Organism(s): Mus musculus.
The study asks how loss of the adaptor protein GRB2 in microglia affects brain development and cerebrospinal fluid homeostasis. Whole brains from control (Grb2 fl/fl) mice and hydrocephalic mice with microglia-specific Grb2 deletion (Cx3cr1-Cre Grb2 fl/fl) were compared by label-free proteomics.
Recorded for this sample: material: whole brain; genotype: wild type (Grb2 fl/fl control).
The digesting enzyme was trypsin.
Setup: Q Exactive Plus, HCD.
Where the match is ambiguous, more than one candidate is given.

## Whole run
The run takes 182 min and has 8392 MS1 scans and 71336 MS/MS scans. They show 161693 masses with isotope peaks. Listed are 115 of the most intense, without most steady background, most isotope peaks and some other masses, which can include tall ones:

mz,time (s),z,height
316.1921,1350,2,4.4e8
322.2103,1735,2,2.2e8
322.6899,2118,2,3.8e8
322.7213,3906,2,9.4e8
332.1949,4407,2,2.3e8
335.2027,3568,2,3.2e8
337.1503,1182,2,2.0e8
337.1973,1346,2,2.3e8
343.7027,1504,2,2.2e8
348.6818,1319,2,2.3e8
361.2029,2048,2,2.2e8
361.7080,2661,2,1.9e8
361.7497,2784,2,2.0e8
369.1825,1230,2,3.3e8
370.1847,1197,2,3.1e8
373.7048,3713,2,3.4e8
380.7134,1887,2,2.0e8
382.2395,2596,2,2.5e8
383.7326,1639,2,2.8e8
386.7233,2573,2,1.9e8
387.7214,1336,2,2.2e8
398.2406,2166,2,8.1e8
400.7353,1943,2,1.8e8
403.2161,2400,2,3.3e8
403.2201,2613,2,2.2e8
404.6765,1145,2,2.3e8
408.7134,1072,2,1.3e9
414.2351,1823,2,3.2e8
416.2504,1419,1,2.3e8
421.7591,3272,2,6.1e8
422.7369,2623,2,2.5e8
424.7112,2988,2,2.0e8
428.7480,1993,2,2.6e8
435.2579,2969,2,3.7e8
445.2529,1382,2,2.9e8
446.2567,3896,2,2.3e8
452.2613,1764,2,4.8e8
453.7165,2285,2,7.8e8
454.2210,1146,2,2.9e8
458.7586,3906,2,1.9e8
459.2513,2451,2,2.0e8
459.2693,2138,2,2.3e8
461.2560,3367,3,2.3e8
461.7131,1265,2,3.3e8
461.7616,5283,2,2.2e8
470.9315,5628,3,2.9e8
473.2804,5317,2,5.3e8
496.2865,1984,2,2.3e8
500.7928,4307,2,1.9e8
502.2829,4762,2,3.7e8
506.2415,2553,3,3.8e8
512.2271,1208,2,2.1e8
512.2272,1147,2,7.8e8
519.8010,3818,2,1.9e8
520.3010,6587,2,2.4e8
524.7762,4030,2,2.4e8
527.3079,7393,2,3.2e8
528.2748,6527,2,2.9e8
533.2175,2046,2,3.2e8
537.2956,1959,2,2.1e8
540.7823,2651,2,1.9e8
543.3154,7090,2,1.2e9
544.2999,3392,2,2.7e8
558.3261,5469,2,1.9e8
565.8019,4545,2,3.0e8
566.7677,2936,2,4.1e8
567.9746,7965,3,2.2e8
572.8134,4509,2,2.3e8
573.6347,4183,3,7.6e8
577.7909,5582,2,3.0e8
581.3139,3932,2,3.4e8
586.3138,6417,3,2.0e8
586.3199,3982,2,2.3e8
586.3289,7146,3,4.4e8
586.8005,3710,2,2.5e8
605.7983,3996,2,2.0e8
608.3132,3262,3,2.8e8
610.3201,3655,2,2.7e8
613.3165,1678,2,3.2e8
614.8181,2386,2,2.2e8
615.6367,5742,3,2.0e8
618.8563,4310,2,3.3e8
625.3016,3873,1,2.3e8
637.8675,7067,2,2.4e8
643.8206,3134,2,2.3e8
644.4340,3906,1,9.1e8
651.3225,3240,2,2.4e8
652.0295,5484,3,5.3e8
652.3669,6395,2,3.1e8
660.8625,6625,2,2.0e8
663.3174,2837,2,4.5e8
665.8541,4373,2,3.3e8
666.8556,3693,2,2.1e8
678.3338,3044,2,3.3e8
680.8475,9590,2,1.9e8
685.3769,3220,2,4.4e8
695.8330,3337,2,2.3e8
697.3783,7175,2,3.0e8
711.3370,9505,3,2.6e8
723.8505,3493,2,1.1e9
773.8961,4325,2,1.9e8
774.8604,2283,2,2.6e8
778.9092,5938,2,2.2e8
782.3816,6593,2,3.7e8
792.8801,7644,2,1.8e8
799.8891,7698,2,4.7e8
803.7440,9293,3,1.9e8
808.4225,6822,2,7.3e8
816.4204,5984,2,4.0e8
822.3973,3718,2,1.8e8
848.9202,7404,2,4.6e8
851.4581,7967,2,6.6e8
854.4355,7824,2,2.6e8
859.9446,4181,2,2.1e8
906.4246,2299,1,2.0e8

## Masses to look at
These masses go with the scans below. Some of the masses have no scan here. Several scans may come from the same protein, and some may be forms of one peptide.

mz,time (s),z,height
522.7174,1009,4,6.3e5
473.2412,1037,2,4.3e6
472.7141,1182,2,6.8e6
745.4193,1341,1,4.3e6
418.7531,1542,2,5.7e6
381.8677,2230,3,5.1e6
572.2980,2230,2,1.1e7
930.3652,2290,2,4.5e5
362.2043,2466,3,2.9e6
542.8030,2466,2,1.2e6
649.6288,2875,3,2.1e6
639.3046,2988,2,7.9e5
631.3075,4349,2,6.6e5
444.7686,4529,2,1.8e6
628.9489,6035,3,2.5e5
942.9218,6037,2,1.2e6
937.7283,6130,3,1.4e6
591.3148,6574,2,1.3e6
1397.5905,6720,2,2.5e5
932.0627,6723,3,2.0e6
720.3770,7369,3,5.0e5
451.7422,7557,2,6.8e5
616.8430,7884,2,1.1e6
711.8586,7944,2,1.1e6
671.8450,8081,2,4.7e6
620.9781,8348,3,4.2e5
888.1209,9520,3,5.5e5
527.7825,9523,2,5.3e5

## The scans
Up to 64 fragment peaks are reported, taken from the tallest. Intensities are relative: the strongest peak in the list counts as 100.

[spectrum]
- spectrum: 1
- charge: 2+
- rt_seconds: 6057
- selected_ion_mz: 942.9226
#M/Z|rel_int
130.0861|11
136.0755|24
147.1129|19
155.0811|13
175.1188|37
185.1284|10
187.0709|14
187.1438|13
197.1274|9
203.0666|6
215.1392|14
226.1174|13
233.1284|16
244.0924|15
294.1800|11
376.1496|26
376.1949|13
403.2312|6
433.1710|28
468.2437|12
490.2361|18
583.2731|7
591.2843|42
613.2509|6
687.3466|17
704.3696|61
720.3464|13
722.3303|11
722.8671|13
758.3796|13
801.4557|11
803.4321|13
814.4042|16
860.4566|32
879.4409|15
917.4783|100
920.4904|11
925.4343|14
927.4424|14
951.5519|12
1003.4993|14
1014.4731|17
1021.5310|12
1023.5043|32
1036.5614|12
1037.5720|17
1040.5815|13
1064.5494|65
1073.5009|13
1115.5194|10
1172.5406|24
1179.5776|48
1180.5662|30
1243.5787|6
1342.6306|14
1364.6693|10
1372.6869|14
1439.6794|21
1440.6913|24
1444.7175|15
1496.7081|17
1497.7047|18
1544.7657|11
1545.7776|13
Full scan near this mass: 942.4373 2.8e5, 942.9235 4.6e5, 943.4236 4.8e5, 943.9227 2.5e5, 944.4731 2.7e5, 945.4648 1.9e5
Annotated peaks:
y(1) 175.1188
y(3) 376.1949
y(4) 490.2361
y(5) 591.2843
y(6) 704.3696
y(7) 803.4321
y(8) 860.4566
y(9) 917.4783
y(10) 1064.5494
y(11) 1179.5776
y(12) 1342.6306
y(13) 1439.6794
y(13)(2+) 720.3464
y(14) 1496.7081
b(2) 203.0666
y(6)-NH3 687.3466
GP internal 155.0811
GE internal 187.0709
LT-CO internal 187.1438
LT-H2O internal 197.1274
LT internal 215.1392
GEG internal 244.0924
PYD internal 376.1496
GPYD internal 433.1710
imm. Y 136.0755
y(13) iso1 1440.6913
y(14) iso1 1497.7047
Leading candidate: SDGEGPYDFGGVLTNSNR (0.99)
Source protein: Protein SCAI (Scai, Q8C8N2)

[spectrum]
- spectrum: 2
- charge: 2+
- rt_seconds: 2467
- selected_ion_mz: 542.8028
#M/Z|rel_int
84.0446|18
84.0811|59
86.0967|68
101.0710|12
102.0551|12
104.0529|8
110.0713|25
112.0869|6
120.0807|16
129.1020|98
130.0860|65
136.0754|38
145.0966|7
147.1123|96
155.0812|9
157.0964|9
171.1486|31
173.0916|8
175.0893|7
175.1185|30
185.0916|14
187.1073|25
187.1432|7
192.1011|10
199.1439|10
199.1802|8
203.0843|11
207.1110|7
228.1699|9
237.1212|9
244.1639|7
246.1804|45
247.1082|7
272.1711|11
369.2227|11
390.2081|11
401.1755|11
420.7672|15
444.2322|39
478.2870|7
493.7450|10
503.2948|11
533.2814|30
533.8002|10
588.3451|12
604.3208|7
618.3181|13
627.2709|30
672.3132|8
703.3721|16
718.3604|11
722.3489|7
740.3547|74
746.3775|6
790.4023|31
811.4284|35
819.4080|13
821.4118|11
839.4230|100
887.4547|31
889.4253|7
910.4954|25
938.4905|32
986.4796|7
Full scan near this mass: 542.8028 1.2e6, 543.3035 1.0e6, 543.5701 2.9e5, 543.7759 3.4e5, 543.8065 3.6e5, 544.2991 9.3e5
Annotated peaks:
y(1) 147.1123
y(2) 246.1804
y(7)(2+) 420.7672
b(3) 401.1755
b(5) 627.2709
b(6) 740.3547
b(7) 839.4230
b(8) 938.4905
y(1)-H2O 129.1020
y(1)-NH3 130.0860
y(2)-H2O 228.1699
b(6)-H2O 722.3489
b(7)-H2O 821.4118
a(1) 102.0551
a(7) 811.4284
a(8) 910.4954
parent-H2O(2+) 533.8002
VV-CO internal 171.1486
VV internal 199.1439
imm. E-H2O 84.0446
imm. K-NH3 84.0811
imm. L/I 86.0967
imm. R-NH3 112.0869
Leading candidate: EDRPELVVK (0.99)
Source protein: Protein SCAI (Scai, Q8C8N2)

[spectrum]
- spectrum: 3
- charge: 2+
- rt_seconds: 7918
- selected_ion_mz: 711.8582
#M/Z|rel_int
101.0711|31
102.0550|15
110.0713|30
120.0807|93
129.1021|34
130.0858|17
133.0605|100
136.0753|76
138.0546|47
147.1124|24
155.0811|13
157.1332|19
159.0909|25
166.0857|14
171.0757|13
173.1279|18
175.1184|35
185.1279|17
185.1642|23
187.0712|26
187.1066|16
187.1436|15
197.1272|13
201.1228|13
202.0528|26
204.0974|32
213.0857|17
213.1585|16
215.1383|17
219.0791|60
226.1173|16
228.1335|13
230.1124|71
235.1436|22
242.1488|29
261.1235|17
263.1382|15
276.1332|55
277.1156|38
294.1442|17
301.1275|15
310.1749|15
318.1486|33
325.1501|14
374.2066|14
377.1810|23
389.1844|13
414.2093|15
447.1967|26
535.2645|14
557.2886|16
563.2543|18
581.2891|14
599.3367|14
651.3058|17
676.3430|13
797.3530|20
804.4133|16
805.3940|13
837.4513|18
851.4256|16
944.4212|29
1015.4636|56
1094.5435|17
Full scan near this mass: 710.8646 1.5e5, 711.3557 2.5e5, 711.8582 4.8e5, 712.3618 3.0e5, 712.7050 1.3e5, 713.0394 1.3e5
Annotated peaks:
y(3) 447.1967
y(11)(2+) 676.3430
b(2) 219.0791
b(3) 318.1486
b(4) 389.1844
b(10)(2+) 557.2886
b(2)-CH4SO 155.0811
imm. Q 101.0711
imm. H 110.0713
imm. F 120.0807
imm. Y 136.0753
Leading candidate: AM[Oxidation]VALIDVFHQY (0.45)
Source protein: Protein S100-B (S100b, P50114), if the peptide is right

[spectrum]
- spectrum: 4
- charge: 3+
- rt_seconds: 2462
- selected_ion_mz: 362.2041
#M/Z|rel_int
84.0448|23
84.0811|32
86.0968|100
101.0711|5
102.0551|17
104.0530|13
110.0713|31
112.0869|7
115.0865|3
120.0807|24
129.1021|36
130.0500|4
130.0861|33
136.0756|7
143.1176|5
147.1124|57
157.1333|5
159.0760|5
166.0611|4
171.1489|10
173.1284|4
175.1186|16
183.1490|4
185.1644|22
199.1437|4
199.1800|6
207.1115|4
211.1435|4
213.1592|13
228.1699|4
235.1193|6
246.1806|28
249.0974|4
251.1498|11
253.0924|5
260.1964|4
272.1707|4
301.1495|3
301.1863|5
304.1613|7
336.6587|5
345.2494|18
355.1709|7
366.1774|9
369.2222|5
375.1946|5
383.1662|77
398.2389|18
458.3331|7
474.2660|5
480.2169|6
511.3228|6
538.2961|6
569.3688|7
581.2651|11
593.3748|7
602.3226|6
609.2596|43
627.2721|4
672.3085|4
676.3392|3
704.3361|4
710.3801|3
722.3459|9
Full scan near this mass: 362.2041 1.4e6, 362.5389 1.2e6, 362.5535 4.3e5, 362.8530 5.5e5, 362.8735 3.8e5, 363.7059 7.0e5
Same neutral mass as scan 2, in a different charge state and at about the same time. Recurring here: that scan's b(5), y(1) and y(2).
Annotated peaks:
y(1) 147.1124
y(2) 246.1806
y(3) 345.2494
y(3)(2+) 173.1284
y(4) 458.3331
b(5) 627.2721
y(1)-H2O 129.1021
y(1)-NH3 130.0861
y(2)-H2O 228.1699
y(5)-H2O 569.3688
b(3)-H2O 383.1662
b(4)-H2O 480.2169
b(5)-H2O 609.2596
b(6)-H2O 722.3459
a(1) 102.0551
VV-CO internal 171.1489
LV-CO internal 185.1644
VV internal 199.1437
LV internal 213.1592
imm. E-H2O 84.0448
imm. K-NH3 84.0811
imm. L/I 86.0968
imm. R-NH3 112.0869
Leading candidate: EDRPELVVK (0.99)
Source protein: Protein SCAI (Scai, Q8C8N2)

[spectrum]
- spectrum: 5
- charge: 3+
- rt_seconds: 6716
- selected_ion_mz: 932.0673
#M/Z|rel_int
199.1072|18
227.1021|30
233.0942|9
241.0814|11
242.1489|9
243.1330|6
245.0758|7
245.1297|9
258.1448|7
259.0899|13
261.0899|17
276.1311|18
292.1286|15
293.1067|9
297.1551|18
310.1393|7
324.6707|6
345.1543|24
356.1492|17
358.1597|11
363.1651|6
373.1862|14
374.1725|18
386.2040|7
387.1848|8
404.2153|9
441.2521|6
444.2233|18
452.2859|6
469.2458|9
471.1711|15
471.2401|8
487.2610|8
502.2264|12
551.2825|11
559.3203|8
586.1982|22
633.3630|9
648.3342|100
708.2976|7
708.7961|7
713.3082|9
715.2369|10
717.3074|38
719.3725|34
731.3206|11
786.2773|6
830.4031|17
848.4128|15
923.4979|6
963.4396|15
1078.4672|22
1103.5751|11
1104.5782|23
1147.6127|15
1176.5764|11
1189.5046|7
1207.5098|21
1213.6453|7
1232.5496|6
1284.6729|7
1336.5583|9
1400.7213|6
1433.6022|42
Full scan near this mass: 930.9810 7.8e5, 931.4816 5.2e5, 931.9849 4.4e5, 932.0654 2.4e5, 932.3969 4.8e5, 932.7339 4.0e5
Annotated peaks:
y(3) 404.2153
y(4) 551.2825
y(5) 648.3342
y(5)(2+) 324.6707
y(6) 719.3725
y(7) 848.4128
y(8) 963.4396
y(9) 1078.4672
y(10) 1207.5098
y(11) 1336.5583
y(12) 1433.6022
y(12)(2+) 717.3074
b(2) 261.0899
b(3) 374.1725
b(4) 487.2610
b(6) 731.3206
b(7) 830.4031
y(2)-H2O 258.1448
y(3)-H2O 386.2040
y(3)-NH3 387.1848
y(10)-H2O 1189.5046
y(12)-H2O(2+) 708.2976
y(12)-NH3(2+) 708.7961
b(4)-H2O 469.2458
b(6)-H2O 713.3082
a(2) 233.0942
EP-CO internal 199.1072
EP internal 227.1021
EE-H2O internal 241.0814
LE internal 243.1330
ED internal 245.0758
ML internal 245.1297
EE internal 259.0899
LED internal 358.1597
PFQ internal 373.1862
APFQ internal 444.2233
PEED internal 471.1711
PFQE internal 502.2264
PEEDD internal 586.1982
PEEDDE internal 715.2369
Leading candidate: EMLLEDVGSEEEPEEDDEAPFQEK (0.99)
Source protein: Nuclear ubiquitous casein and cyclin-dependent kinase substrate 1 (Nucks1, Q80XU3)

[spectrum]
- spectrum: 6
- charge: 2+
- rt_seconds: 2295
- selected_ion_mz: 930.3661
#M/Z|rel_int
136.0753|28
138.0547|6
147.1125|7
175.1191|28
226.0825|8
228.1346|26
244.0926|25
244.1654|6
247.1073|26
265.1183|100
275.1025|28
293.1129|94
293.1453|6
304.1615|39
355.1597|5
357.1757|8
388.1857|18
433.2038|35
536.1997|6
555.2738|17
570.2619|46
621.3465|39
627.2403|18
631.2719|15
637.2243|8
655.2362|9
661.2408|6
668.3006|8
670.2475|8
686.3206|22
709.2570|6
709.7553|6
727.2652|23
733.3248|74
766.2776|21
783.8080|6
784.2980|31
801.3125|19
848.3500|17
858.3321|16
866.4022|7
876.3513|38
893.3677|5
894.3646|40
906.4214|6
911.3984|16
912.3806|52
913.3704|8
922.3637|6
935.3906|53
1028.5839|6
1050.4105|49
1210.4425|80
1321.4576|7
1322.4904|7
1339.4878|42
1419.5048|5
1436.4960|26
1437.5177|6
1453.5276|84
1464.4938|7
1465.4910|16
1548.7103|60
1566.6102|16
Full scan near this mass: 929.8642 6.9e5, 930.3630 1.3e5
Annotated peaks: -
Leading candidate: unassigned

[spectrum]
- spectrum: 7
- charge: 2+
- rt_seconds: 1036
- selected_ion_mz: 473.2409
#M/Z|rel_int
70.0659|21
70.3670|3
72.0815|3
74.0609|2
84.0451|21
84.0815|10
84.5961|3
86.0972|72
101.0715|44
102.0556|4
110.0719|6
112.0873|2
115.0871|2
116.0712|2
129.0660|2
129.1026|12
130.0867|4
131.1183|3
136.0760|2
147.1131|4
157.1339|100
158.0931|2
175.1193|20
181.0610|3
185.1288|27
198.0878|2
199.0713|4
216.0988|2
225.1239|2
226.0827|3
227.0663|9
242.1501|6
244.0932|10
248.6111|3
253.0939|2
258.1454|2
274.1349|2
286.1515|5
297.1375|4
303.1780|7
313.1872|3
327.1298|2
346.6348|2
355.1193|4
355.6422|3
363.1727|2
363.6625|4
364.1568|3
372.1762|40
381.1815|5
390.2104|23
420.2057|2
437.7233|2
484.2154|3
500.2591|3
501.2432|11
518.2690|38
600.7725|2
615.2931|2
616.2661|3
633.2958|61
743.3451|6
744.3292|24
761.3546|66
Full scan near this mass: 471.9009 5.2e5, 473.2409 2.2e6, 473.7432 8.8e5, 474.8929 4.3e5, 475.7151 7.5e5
Annotated peaks:
y(1) 175.1193
y(2) 303.1780
y(3) 390.2104
y(4) 518.2690
y(5) 633.2958
y(6) 761.3546
y(6)(2+) 381.1815
y(7)(2+) 437.7233
b(2) 185.1288
b(3) 313.1872
y(1)-NH3 158.0931
y(2)-NH3 286.1515
y(4)-H2O 500.2591
y(4)-NH3 501.2432
y(5)-NH3 616.2661
y(6)-H2O 743.3451
y(6)-NH3 744.3292
y(6)-H2O(2+) 372.1762
a(2) 157.1339
QS-H2O internal 198.0878
QS internal 216.0988
LQ internal 242.1501
QD internal 244.0932
imm. Q-NH3 84.0451
imm. L/I 86.0972
imm. Q 101.0715
imm. R-NH3 112.0873
Leading candidate: ALQDQSQR (0.99)
Source protein: Protein SCAI (Scai, Q8C8N2)

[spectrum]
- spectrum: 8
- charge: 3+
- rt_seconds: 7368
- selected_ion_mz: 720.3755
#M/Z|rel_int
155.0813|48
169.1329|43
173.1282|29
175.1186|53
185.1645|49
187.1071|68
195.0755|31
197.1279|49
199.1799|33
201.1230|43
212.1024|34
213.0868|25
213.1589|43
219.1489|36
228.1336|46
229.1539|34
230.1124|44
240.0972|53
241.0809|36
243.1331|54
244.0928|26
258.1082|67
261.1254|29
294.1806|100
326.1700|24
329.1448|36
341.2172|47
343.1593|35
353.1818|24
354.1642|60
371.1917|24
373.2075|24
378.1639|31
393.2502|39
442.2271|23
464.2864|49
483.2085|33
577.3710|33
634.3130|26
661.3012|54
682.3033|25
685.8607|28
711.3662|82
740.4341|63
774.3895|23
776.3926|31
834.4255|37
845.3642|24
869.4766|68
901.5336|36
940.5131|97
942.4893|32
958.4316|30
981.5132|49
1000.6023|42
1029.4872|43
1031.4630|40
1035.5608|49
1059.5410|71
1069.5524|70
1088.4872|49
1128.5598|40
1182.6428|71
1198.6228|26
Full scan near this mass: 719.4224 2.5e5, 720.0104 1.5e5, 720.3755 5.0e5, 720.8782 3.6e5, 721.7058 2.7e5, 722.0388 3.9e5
Annotated peaks:
y(1) 175.1186
y(6) 634.3130
y(8) 834.4255
y(10) 1059.5410
b(2) 261.1254
b(2)-CH4SO 197.1279
Leading candidate: LM[Oxidation]LFSPPGQLPQSLSSPSTR (0.90)
Source protein: Hamartin (Tsc1, Q9EP53)
Likely co-fragmented peptide: DVGGIVLANAC[Carbamidomethyl]GPC[Carbamidomethyl]IGQWDR (3+), giving b(4) 329.1448, b(5) 442.2271, y(5) 661.3012, y(6) 774.3895, y(8) 1031.4630, y(9) 1088.4872

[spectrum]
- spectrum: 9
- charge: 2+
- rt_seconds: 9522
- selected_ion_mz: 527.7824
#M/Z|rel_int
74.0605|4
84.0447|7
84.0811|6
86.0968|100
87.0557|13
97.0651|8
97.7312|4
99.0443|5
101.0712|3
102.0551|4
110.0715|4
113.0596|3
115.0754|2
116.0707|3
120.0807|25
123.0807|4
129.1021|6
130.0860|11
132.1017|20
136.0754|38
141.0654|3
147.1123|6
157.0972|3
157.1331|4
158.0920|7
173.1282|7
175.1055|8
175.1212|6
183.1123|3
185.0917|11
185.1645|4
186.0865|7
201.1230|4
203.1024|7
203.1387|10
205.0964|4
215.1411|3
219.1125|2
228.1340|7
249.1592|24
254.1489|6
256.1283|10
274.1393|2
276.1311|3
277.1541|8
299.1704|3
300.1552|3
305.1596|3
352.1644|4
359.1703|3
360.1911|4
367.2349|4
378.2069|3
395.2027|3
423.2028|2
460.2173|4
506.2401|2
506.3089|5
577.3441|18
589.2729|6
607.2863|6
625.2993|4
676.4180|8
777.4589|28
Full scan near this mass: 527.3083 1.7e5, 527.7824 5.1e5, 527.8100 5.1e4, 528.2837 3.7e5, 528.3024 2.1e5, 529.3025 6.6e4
Annotated peaks:
y(1) 132.1017
y(2) 203.1387
b(2) 203.1024
b(3) 274.1393
b(6) 625.2993
y(3)-H2O 299.1704
y(3)-NH3 300.1552
b(2)-H2O 185.0917
b(3)-H2O 256.1283
b(5)-H2O 460.2173
b(6)-H2O 607.2863
a(1) 74.0605
a(2) 175.1055
NA-CO internal 158.0920
NA internal 186.0865
FG internal 205.0964
AF internal 219.1125
LN internal 228.1340
FGF internal 352.1644
AFGF internal 423.2028
imm. L/I 86.0968
imm. N 87.0557
imm. F 120.0807
Leading candidate: TTAFGFLNAL (0.99)
Source protein: Synaptic vesicle glycoprotein 2A (Sv2a, Q9JIS5)

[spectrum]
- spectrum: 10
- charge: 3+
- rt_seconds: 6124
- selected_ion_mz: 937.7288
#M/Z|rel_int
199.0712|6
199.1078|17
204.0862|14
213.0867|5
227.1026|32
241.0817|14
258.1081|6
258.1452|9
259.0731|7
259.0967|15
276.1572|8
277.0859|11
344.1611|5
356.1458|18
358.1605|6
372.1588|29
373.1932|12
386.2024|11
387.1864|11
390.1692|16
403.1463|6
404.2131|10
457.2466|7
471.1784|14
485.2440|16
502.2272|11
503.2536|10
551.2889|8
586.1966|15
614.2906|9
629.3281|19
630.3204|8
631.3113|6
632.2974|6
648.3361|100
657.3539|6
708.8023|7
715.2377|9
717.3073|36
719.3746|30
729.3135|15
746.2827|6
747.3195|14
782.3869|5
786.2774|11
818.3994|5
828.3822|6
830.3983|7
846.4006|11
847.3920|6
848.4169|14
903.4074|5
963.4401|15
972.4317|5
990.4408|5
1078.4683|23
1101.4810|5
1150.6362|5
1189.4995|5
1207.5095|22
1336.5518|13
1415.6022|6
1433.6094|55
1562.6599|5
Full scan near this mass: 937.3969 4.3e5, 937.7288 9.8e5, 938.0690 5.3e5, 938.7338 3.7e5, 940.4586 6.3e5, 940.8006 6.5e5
Annotated peaks:
y(2) 276.1572
y(3) 404.2131
y(4) 551.2889
y(5) 648.3361
y(6) 719.3746
y(7) 848.4169
y(8) 963.4401
y(9) 1078.4683
y(10) 1207.5095
y(11) 1336.5518
y(12) 1433.6094
y(12)(2+) 717.3073
y(13) 1562.6599
b(2) 277.0859
b(3) 390.1692
b(4) 503.2536
b(5) 632.2974
b(6) 747.3195
b(7) 846.4006
b(8) 903.4074
b(9) 990.4408
y(2)-H2O 258.1452
y(3)-H2O 386.2024
y(3)-NH3 387.1864
y(5)-H2O 630.3204
y(5)-NH3 631.3113
y(7)-H2O 830.3983
y(10)-H2O 1189.4995
y(12)-H2O 1415.6022
y(12)-NH3(2+) 708.8023
b(2)-CH4SO 213.0867
b(2)-H2O 259.0731
b(3)-H2O 372.1588
b(4)-H2O 485.2440
b(5)-H2O 614.2906
b(6)-H2O 729.3135
b(7)-H2O 828.3822
b(9)-H2O 972.4317
b(10)-H2O 1101.4810
a(7) 818.3994
EP-CO internal 199.1078
EP internal 227.1026
QE internal 258.1081
EEP internal 356.1458
LED internal 358.1605
GSEE internal 403.1463
PFQE internal 502.2272
PEEDD internal 586.1966
PEEDDE internal 715.2377
Leading candidate: EM[Oxidation]LLEDVGSEEEPEEDDEAPFQEK with an M+1 precursor (0.99)
Source protein: Nuclear ubiquitous casein and cyclin-dependent kinase substrate 1 (Nucks1, Q80XU3)

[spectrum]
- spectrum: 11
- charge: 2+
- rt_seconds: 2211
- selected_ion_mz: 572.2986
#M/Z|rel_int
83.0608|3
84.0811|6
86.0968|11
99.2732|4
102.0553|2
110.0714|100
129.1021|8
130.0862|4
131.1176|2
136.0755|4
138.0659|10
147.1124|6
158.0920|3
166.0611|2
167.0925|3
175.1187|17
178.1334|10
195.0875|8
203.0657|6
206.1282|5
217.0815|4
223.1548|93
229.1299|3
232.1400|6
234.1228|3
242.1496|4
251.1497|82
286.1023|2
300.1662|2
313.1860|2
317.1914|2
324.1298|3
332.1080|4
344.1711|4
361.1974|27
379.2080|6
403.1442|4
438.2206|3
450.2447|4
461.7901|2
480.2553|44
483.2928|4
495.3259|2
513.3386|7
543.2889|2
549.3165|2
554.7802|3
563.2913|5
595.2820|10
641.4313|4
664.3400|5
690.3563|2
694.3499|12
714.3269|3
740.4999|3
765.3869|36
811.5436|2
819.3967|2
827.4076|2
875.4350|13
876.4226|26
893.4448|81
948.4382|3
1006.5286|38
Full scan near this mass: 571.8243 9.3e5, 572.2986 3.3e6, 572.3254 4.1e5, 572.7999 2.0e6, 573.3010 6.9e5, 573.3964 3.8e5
Annotated peaks:
y(1) 175.1187
y(3) 317.1914
y(4) 480.2553
y(5) 595.2820
y(6) 694.3499
y(7) 765.3869
y(8) 893.4448
y(9) 1006.5286
b(2) 251.1497
b(3) 379.2080
b(4) 450.2447
b(5) 549.3165
b(6) 664.3400
b(7) 827.4076
y(1)-NH3 158.0920
y(2)-NH3 229.1299
y(3)-NH3 300.1662
y(8)-H2O 875.4350
y(8)-NH3 876.4226
y(8)-H2O(2+) 438.2206
b(3)-H2O 361.1974
a(2) 223.1548
parent-H2O(2+) 563.2913
LQ internal 242.1496
LQA internal 313.1860
imm. L/I 86.0968
imm. H 110.0714
imm. Y 136.0755
Leading candidate: HLQAVDYAAR (0.99)
Source protein: Synaptic vesicle glycoprotein 2A (Sv2a, Q9JIS5)
Likely co-fragmented peptide: SDEAVKPLGVK (2+), giving y(1) 147.1124, b(2) 203.0657, b(3) 332.1080, b(4) 403.1442, y(5) 513.3386, y(6) 641.4313, y(7) 740.4999, y(8) 811.5436

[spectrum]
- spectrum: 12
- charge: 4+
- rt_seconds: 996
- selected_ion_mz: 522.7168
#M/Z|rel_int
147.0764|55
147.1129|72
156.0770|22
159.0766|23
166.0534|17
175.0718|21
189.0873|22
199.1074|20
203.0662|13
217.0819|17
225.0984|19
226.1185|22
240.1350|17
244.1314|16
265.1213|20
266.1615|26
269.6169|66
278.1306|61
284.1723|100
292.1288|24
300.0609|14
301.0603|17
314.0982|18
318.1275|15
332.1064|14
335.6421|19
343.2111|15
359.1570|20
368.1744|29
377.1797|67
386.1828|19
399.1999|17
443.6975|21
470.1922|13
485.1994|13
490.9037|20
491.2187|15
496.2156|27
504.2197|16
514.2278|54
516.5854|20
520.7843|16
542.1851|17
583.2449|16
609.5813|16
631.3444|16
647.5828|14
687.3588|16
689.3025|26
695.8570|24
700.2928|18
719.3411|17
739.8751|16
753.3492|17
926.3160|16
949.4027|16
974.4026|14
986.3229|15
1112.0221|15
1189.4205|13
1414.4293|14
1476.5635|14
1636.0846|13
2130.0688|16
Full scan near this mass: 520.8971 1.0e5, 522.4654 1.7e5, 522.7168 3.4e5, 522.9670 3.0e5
Annotated peaks:
y(1) 147.1129
y(2) 284.1723
y(3) 399.1999
y(4) 514.2278
y(6)(2+) 386.1828
y(7)(2+) 443.6975
b(2) 244.1314
b(3) 359.1570
b(5) 583.2449
b(5)(2+) 292.1288
b(6)(2+) 335.6421
b(17)(3+) 647.5828
y(2)-H2O 266.1615
y(4)-H2O 496.2156
y(6)-H2O 753.3492
y(6)-H2O(2+) 377.1797
y(12)-H2O(2+) 700.2928
b(2)-H2O 226.1185
EDS-H2O internal 314.0982
EDS internal 332.1064
Leading candidate: KDDSHSAEDSEDEKDDHK with an M+1 precursor (0.99)
Source protein: Nuclear ubiquitous casein and cyclin-dependent kinase substrate 1 (Nucks1, Q80XU3)

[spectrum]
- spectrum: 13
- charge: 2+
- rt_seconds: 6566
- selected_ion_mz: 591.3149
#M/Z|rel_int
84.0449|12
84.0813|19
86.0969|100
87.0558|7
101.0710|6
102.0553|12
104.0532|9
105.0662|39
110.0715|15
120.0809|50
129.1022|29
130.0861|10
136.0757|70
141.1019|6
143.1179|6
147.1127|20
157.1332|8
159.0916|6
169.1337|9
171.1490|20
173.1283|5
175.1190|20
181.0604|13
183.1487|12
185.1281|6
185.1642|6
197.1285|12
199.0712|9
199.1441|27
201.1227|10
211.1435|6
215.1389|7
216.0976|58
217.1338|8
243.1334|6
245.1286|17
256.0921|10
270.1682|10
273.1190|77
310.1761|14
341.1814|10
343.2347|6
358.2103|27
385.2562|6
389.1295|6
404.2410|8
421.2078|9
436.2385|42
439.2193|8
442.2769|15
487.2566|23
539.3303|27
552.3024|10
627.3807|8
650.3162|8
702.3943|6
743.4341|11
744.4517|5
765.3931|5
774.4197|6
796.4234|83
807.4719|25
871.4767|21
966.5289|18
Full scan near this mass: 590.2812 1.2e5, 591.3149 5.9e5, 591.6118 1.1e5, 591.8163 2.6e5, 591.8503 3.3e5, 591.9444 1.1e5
Annotated peaks:
y(1) 147.1127
y(2) 310.1761
y(3) 439.2193
y(4) 552.3024
y(6) 796.4234
y(8) 966.5289
b(2) 216.0976
b(3) 273.1190
y(1)-H2O 129.1022
y(1)-NH3 130.0861
y(3)-H2O 421.2078
y(5)-H2O(2+) 341.1814
b(2)-NH3 199.0712
b(3)-NH3 256.0921
IP-CO internal 183.1487
IP internal 211.1435
LE-CO internal 215.1389
PF-CO internal 217.1338
LE internal 243.1334
PF internal 245.1286
IPF internal 358.2103
PFLE internal 487.2566
PFLEY internal 650.3162
imm. E-H2O 84.0449
imm. K-NH3 84.0813
imm. L/I 86.0969
imm. Q 101.0710
imm. E 102.0553
imm. F 120.0809
imm. Y 136.0757
Leading candidate: SQGIPFLEYK (0.99)
Source protein: Plexin-D1 (Plxnd1, Q3UH93)

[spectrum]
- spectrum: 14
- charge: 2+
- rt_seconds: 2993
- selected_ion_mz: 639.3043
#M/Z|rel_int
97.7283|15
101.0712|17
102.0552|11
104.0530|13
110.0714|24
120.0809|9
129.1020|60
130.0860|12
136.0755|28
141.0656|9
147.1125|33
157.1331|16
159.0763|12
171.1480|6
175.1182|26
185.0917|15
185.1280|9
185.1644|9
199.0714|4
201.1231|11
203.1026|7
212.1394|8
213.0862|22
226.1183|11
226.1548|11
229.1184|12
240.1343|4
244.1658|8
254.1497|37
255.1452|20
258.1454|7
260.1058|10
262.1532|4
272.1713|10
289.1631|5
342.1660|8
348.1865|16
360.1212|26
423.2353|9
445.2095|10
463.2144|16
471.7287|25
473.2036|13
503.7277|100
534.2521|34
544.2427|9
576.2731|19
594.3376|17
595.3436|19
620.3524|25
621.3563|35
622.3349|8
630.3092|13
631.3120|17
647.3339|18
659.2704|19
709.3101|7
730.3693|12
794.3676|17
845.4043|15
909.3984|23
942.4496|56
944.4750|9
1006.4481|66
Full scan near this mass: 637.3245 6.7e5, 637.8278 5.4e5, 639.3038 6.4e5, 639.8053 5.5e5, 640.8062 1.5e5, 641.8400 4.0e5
Annotated peaks:
y(1) 147.1125
y(3) 348.1865
y(4) 463.2144
y(5) 534.2521
y(6) 647.3339
y(7) 794.3676
y(8) 909.3984
y(9) 1006.4481
y(9)(2+) 503.7277
b(2) 159.0763
y(1)-H2O 129.1020
y(1)-NH3 130.0860
y(7)-CH4SO 730.3693
y(9)-CH4SO 942.4496
y(9)-CH4SO(2+) 471.7287
b(2)-H2O 141.0656
b(3)-H2O 254.1497
a(3) 244.1658
PDM[Oxidation] internal 360.1212
IPDM[Oxidation] internal 473.2036
PDM[Oxidation]IA internal 544.2427
PDM[Oxidation]IAD internal 659.2704
imm. M 104.0530
Leading candidate: GTIPDM[Oxidation]IADSNK (0.99)
Source protein: NEDD8-activating enzyme E1 regulatory subunit (Nae1, Q8VBW6)

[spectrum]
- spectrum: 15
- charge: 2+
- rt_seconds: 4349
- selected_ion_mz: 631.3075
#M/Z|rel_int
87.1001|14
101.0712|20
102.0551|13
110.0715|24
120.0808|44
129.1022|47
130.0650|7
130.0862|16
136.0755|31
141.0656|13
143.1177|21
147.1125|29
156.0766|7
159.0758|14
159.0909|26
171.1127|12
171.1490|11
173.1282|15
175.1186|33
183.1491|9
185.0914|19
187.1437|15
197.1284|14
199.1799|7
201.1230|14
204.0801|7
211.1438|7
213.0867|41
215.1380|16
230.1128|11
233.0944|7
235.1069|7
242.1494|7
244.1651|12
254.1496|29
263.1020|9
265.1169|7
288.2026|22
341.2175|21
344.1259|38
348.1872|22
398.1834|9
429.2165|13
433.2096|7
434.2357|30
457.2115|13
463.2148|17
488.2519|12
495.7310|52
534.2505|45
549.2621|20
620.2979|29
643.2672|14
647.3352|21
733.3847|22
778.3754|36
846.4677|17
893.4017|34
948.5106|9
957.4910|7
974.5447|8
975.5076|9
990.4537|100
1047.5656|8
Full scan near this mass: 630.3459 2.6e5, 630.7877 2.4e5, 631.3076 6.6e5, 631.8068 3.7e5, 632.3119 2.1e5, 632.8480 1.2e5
Compared with scan 14, this peptide measures about 15.99 Da lighter. Shared peaks include that scan's b(2), y(1), y(3), y(4), y(5) and y(6). Moved by the same mass, divided by the ion's charge: that scan's y(7) to 778.3754, y(8) to 893.4017, y(9) to 990.4537, y(9)(2+) to 495.7310.
Annotated peaks:
y(1) 147.1125
y(3) 348.1872
y(4) 463.2148
y(5) 534.2505
y(6) 647.3352
y(7) 778.3754
y(8) 893.4017
y(9) 990.4537
y(9)(2+) 495.7310
b(2) 159.0758
y(1)-H2O 129.1022
y(1)-NH3 130.0862
b(2)-H2O 141.0656
b(3)-H2O 254.1496
a(3) 244.1651
PDM internal 344.1259
IPDM internal 457.2115
Leading candidate: GTIPDMIADSNK (0.99)
Source protein: NEDD8-activating enzyme E1 regulatory subunit (Nae1, Q8VBW6)

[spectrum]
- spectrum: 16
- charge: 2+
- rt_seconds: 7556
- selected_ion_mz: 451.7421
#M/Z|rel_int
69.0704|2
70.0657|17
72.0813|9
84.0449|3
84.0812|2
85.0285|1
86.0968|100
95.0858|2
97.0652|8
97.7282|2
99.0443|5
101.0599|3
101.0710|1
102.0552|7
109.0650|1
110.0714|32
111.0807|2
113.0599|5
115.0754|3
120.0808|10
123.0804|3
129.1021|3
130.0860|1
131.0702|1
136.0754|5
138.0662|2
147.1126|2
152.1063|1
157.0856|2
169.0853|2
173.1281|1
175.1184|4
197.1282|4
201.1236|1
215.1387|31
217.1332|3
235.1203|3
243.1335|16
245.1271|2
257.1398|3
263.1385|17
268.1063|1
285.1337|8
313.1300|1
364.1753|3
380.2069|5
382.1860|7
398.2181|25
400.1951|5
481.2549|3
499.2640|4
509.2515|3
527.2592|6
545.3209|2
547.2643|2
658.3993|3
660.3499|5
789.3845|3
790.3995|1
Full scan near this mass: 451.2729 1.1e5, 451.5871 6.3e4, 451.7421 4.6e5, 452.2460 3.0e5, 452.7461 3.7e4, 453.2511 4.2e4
Annotated peaks:
y(2) 263.1385
y(3) 400.1951
y(4) 547.2643
y(5) 660.3499
y(6) 789.3845
b(2) 243.1335
y(2)-H2O 245.1271
y(3)-H2O 382.1860
a(2) 215.1387
HP internal 235.1203
FH-CO internal 257.1398
FH internal 285.1337
LFH internal 398.2181
ELFH internal 527.2592
imm. P 70.0657
imm. E-H2O 84.0449
imm. L/I 86.0968
imm. E 102.0552
imm. H 110.0714
imm. F 120.0808
Leading candidate: LELFHPF (0.80)
Source protein: Rho GTPase-activating protein 35 (Arhgap35, Q91YM2), if the peptide is right

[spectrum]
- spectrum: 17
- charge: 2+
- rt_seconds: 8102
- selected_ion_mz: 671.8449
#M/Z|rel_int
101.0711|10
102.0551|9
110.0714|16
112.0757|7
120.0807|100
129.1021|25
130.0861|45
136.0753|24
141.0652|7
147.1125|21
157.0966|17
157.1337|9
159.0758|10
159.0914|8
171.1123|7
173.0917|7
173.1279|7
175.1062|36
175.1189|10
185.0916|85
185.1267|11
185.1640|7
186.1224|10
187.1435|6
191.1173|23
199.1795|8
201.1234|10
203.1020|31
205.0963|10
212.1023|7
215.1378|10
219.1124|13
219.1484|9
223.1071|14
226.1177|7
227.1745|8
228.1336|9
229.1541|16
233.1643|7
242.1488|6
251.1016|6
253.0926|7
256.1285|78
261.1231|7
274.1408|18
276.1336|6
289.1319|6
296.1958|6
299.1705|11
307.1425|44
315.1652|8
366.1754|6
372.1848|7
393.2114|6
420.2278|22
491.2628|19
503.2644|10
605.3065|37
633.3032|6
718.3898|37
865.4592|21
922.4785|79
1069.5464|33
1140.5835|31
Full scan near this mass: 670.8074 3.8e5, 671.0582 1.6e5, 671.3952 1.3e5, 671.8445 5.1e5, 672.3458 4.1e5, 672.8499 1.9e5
Relative to scan 9, the neutral mass is about 288.12 Da heavier. The peaks in common include scan 9's b(2) and b(3). Moved by the same mass: that scan's y(1) to 420.2278 (y(3) here), y(2) to 491.2628 (y(4) here).
Annotated peaks:
y(1) 147.1125
y(2) 307.1425
y(3) 420.2278
y(4) 491.2628
y(5) 605.3065
y(6) 718.3898
y(7) 865.4592
y(8) 922.4785
y(9) 1069.5464
y(10) 1140.5835
b(2) 203.1020
b(3) 274.1408
y(1)-H2O 129.1021
y(1)-NH3 130.0861
y(2)-H2O 289.1319
b(2)-H2O 185.0916
b(3)-H2O 256.1285
a(2) 175.1062
AL-CO internal 157.1337
TA internal 173.0917
AL internal 185.1267
AF-CO internal 191.1173
FG internal 205.0963
AF internal 219.1124
LN internal 228.1336
AFG internal 276.1336
LNA internal 299.1705
imm. F 120.0807
Leading candidate: TTAFGFLNALC[Carbamidomethyl]K (0.99)
Source protein: Synaptic vesicle glycoprotein 2A (Sv2a, Q9JIS5)

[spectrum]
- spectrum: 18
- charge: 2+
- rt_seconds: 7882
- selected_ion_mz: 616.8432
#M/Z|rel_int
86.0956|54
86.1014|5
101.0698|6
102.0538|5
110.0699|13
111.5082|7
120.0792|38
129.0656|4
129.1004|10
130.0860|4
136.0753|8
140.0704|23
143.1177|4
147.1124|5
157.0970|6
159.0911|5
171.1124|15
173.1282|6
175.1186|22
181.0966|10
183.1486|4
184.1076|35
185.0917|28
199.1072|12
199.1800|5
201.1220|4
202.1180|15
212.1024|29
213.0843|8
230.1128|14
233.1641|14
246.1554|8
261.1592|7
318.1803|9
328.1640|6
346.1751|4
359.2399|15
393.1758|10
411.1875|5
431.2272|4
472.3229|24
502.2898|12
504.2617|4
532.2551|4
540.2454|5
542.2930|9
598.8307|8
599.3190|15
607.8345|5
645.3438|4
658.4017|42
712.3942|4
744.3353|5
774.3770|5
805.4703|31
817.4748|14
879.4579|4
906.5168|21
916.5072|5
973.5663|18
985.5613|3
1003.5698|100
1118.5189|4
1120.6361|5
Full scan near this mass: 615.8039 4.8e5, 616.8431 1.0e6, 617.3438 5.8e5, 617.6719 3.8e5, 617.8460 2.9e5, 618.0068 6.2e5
Annotated peaks:
y(1) 175.1186
y(2) 246.1554
y(3) 359.2399
y(4) 472.3229
y(5) 658.4017
y(6) 805.4703
y(7) 906.5168
y(8) 1003.5698
y(8)(2+) 502.2898
b(2) 230.1128
y(8)-H2O 985.5613
b(2)-H2O 212.1024
b(2)-NH3 213.0843
b(4)-NH3 411.1875
b(6)-NH3 744.3353
a(1) 101.0698
a(2) 202.1180
parent-H2O(2+) 607.8345
TP-CO internal 171.1124
TP-H2O internal 181.0966
TP internal 199.1072
PTF-H2O internal 328.1640
PTF internal 346.1751
PTFW internal 532.2551
imm. L/I 86.0956
imm. F 120.0792
imm. W 159.0911
Leading candidate: QTPTFWILAR (0.99)
Source protein: NEDD8-activating enzyme E1 regulatory subunit (Nae1, Q8VBW6)

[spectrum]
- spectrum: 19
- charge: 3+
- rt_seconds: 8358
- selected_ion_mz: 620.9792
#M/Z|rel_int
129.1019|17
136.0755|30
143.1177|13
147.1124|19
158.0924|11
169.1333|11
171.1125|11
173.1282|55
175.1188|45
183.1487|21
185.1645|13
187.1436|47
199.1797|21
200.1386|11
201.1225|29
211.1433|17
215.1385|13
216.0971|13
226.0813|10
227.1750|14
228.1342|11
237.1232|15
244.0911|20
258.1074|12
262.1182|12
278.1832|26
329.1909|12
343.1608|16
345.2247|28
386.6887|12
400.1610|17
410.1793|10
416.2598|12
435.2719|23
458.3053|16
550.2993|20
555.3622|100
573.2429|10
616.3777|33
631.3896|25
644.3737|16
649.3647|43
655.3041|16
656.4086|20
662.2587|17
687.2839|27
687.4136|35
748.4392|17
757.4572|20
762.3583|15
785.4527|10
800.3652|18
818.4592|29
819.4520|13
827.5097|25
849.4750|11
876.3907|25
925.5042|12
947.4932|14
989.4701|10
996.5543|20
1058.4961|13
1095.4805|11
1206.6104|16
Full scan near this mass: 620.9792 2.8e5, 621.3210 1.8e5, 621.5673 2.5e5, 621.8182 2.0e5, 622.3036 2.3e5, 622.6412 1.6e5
Annotated peaks:
y(1) 175.1188
y(3) 435.2719
y(4) 550.2993
y(5) 649.3647
y(6) 748.4392
y(7) 849.4750
y(10) 1206.6104
b(2) 201.1225
b(6) 655.3041
y(1)-NH3 158.0924
b(10)-H2O 1095.4805
a(2) 173.1282
Leading candidate: TVTDHTPMETVVDIFR (0.99)
Source protein: H(+)/Cl(-) exchange transporter 4 (Clcn4, Q61418)

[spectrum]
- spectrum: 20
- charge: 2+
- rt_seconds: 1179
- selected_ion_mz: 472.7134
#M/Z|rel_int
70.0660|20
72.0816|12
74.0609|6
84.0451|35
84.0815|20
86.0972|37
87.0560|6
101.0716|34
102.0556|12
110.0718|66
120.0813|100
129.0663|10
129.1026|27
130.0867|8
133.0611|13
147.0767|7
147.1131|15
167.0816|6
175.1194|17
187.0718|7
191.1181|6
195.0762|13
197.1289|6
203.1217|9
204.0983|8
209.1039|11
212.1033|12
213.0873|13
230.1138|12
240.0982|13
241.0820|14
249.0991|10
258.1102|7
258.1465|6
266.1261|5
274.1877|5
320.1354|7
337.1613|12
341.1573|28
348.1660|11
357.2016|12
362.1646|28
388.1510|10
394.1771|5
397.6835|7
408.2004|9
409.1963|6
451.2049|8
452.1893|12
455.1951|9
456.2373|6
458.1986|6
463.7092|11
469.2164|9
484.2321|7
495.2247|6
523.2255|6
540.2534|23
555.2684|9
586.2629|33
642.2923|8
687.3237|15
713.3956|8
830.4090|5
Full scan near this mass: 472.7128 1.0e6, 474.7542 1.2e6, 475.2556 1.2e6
Annotated peaks:
y(1) 147.1131
y(3) 394.1771
y(4) 495.2247
y(5) 642.2923
y(1)-H2O 129.1026
y(1)-NH3 130.0867
a(2) 147.0767
parent-H2O(2+) 463.7092
imm. T 74.0609
imm. Q-NH3 84.0451
imm. K-NH3 84.0815
imm. Q 101.0716
imm. F 120.0813
Leading candidate: SSQFTSC[Carbamidomethyl]K (0.70)
Source protein: Spondin-1 (Spon1, Q8VCC9), if the peptide is right

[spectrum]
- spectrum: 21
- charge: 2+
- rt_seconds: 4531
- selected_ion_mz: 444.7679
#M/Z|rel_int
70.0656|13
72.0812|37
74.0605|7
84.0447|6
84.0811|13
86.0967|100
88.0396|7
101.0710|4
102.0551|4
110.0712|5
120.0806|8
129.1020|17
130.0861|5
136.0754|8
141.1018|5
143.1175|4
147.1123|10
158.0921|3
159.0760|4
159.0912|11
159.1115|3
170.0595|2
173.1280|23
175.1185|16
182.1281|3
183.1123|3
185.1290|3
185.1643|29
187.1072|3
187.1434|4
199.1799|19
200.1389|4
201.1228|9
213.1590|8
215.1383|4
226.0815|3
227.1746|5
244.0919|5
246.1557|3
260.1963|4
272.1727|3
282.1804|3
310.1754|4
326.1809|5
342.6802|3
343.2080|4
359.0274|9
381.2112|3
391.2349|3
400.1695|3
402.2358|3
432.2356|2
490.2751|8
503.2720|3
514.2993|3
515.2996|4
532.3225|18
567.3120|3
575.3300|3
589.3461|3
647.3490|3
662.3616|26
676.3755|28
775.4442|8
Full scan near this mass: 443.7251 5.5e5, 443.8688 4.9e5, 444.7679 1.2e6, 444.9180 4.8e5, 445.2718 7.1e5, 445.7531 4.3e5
Annotated peaks:
y(1) 175.1185
y(2) 246.1557
y(3) 343.2080
y(4) 490.2751
y(5) 589.3461
y(6) 676.3755
y(7) 775.4442
b(2) 213.1590
y(1)-NH3 158.0921
y(3)-NH3 326.1809
b(3)-H2O 282.1804
a(2) 185.1643
VS-CO internal 159.1115
VS internal 187.1072
imm. P 70.0656
imm. V 72.0812
imm. L/I 86.0967
imm. F 120.0806
Leading candidate: LVSVFPAR (0.99)
Source protein: Plexin-D1 (Plxnd1, Q3UH93)

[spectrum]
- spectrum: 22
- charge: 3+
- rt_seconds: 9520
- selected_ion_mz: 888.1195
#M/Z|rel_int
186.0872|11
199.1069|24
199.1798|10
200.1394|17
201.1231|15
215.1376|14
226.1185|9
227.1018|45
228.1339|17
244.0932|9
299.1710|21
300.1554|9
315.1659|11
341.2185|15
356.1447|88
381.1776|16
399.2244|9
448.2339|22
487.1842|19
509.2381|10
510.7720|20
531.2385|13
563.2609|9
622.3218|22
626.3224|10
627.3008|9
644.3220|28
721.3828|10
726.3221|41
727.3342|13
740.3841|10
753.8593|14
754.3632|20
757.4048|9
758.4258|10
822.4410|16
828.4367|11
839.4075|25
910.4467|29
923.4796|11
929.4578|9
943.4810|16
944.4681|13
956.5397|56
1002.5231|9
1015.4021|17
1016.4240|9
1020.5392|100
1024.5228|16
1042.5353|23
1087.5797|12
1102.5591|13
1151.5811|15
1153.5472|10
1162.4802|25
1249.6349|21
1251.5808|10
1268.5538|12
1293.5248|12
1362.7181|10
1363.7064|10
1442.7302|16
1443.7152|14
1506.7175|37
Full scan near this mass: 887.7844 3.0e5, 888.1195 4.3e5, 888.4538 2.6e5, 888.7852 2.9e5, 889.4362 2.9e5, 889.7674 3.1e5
Annotated peaks:
y(3) 381.1776
y(4) 509.2381
y(5) 622.3218
y(6) 721.3828
y(7) 822.4410
y(8) 923.4796
y(9) 1020.5392
y(9)(2+) 510.7720
y(10) 1151.5811
y(13) 1506.7175
y(13)(2+) 753.8593
b(5) 531.2385
b(6) 644.3220
b(7) 757.4048
b(8) 828.4367
b(9) 943.4810
b(10) 1042.5353
y(9)-CH4SO 956.5397
y(9)-H2O 1002.5231
y(10)-CH4SO 1087.5797
y(17)-NH3(2+) 944.4681
b(6)-H2O 626.3224
b(6)-NH3 627.3008
b(7)-NH3 740.3841
b(10)-H2O 1024.5228
b(13)-H2O 1363.7064
LAD internal 300.1554
SIN internal 315.1659
INI internal 341.2185
PEE internal 356.1447
LADV internal 399.2244
PEEM internal 487.1842
y(13)(2+) iso1 754.3632
Leading candidate: TDSINILADVLPEEMPTTVLQSM[Oxidation]K with an M+1 precursor (0.99)
Source protein: Striatin-interacting protein 1 (Strip1, Q8C079)

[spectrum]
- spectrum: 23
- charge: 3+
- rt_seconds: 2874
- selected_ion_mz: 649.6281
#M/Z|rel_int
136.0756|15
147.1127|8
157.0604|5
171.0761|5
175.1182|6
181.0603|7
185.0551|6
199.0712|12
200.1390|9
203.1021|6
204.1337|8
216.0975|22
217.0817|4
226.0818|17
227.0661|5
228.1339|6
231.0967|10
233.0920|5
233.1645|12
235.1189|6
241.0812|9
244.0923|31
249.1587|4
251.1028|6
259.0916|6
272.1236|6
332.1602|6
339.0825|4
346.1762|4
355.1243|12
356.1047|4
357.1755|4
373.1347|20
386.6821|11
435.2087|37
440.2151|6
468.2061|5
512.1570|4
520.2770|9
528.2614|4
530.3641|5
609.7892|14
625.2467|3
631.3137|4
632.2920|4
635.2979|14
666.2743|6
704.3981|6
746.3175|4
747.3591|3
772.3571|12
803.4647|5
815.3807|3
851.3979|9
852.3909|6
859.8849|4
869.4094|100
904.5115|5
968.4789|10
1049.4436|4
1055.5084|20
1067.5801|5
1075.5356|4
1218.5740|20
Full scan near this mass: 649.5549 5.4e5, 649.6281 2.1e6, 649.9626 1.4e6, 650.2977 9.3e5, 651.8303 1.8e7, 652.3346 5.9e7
Annotated peaks:
y(1) 147.1127
y(2) 204.1337
y(5) 520.2770
y(6) 635.2979
y(7) 772.3571
y(7)(2+) 386.6821
y(8) 869.4094
y(8)(2+) 435.2087
y(9) 968.4789
y(10) 1055.5084
y(10)(2+) 528.2614
y(11) 1218.5740
y(11)(2+) 609.7892
y(15)(2+) 852.3909
b(2) 244.0923
b(3) 373.1347
y(8)-H2O 851.3979
b(2)-H2O 226.0818
b(2)-NH3 227.0661
b(3)-H2O 355.1243
b(3)-NH3 356.1047
a(2) 216.0975
NI-CO internal 200.1390
NI internal 228.1339
EE-CO internal 231.0967
YS-H2O internal 233.0920
PH internal 235.1189
EE-H2O internal 241.0812
YS internal 251.1028
EE internal 259.0916
ENI internal 357.1755
imm. Y 136.0756
Leading candidate: NEEENIYSVPHDSTQGK (0.99)
Source protein: Rho GTPase-activating protein 35 (Arhgap35, Q91YM2)

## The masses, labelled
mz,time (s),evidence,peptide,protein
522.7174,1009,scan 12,KDDSHSAEDSEDEKDDHK with an M+1 precursor,Nucks1
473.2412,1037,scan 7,ALQDQSQR,Scai
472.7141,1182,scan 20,SSQFTSC[Carbamidomethyl]K (uncertain),"Spon1, if the peptide is right"
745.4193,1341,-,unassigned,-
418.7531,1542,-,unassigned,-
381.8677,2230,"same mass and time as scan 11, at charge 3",HLQAVDYAAR,Sv2a
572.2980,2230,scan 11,HLQAVDYAAR,Sv2a
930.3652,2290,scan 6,unassigned,-
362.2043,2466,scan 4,EDRPELVVK,Scai
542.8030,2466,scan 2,EDRPELVVK,Scai
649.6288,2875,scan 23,NEEENIYSVPHDSTQGK,Arhgap35
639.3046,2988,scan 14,GTIPDM[Oxidation]IADSNK,Nae1
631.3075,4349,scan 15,GTIPDMIADSNK,Nae1
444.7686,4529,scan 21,LVSVFPAR,Plxnd1
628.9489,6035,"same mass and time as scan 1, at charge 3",SDGEGPYDFGGVLTNSNR,Scai
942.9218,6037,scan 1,SDGEGPYDFGGVLTNSNR,Scai
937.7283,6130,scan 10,EM[Oxidation]LLEDVGSEEEPEEDDEAPFQEK with an M+1 precursor,Nucks1
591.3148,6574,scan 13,SQGIPFLEYK,Plxnd1
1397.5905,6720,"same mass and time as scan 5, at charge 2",EMLLEDVGSEEEPEEDDEAPFQEK,Nucks1
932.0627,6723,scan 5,EMLLEDVGSEEEPEEDDEAPFQEK,Nucks1
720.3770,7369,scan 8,LM[Oxidation]LFSPPGQLPQSLSSPSTR,Tsc1
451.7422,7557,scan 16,LELFHPF (uncertain),"Arhgap35, if the peptide is right"
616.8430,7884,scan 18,QTPTFWILAR,Nae1
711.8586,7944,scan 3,AM[Oxidation]VALIDVFHQY (only a guess),"S100b, if the peptide is right"
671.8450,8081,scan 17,TTAFGFLNALC[Carbamidomethyl]K,Sv2a
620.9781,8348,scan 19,TVTDHTPMETVVDIFR,Clcn4
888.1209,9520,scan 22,TDSINILADVLPEEMPTTVLQSM[Oxidation]K with an M+1 precursor,Strip1
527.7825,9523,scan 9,TTAFGFLNAL,Sv2a

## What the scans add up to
- Scans 1, 2, 4 and 7: 3 peptides of Protein SCAI (Scai, Q8C8N2). These scans cover residues 169-177, 378-395 and 464-471 of its 606 residues.
- Scans 5, 10 and 12: 2 peptides of Nuclear ubiquitous casein and cyclin-dependent kinase substrate 1 (Nucks1, Q80XU3). These scans cover residues 70-87 and 105-128 of its 234 residues.
- Scans 9, 11 and 17: 3 peptides of Synaptic vesicle glycoprotein 2A (Sv2a, Q9JIS5). These scans cover residues 474-483 and 683-694 of its 742 residues.
- Scans 13 and 21: 2 peptides of Plexin-D1 (Plxnd1, Q3UH93). These scans cover residues 360-367 and 1343-1352 of its 1925 residues.
- Scans 14, 15 and 18: 2 peptides of NEDD8-activating enzyme E1 regulatory subunit (Nae1, Q8VBW6). These scans cover residues 300-309 and 327-338 of its 534 residues.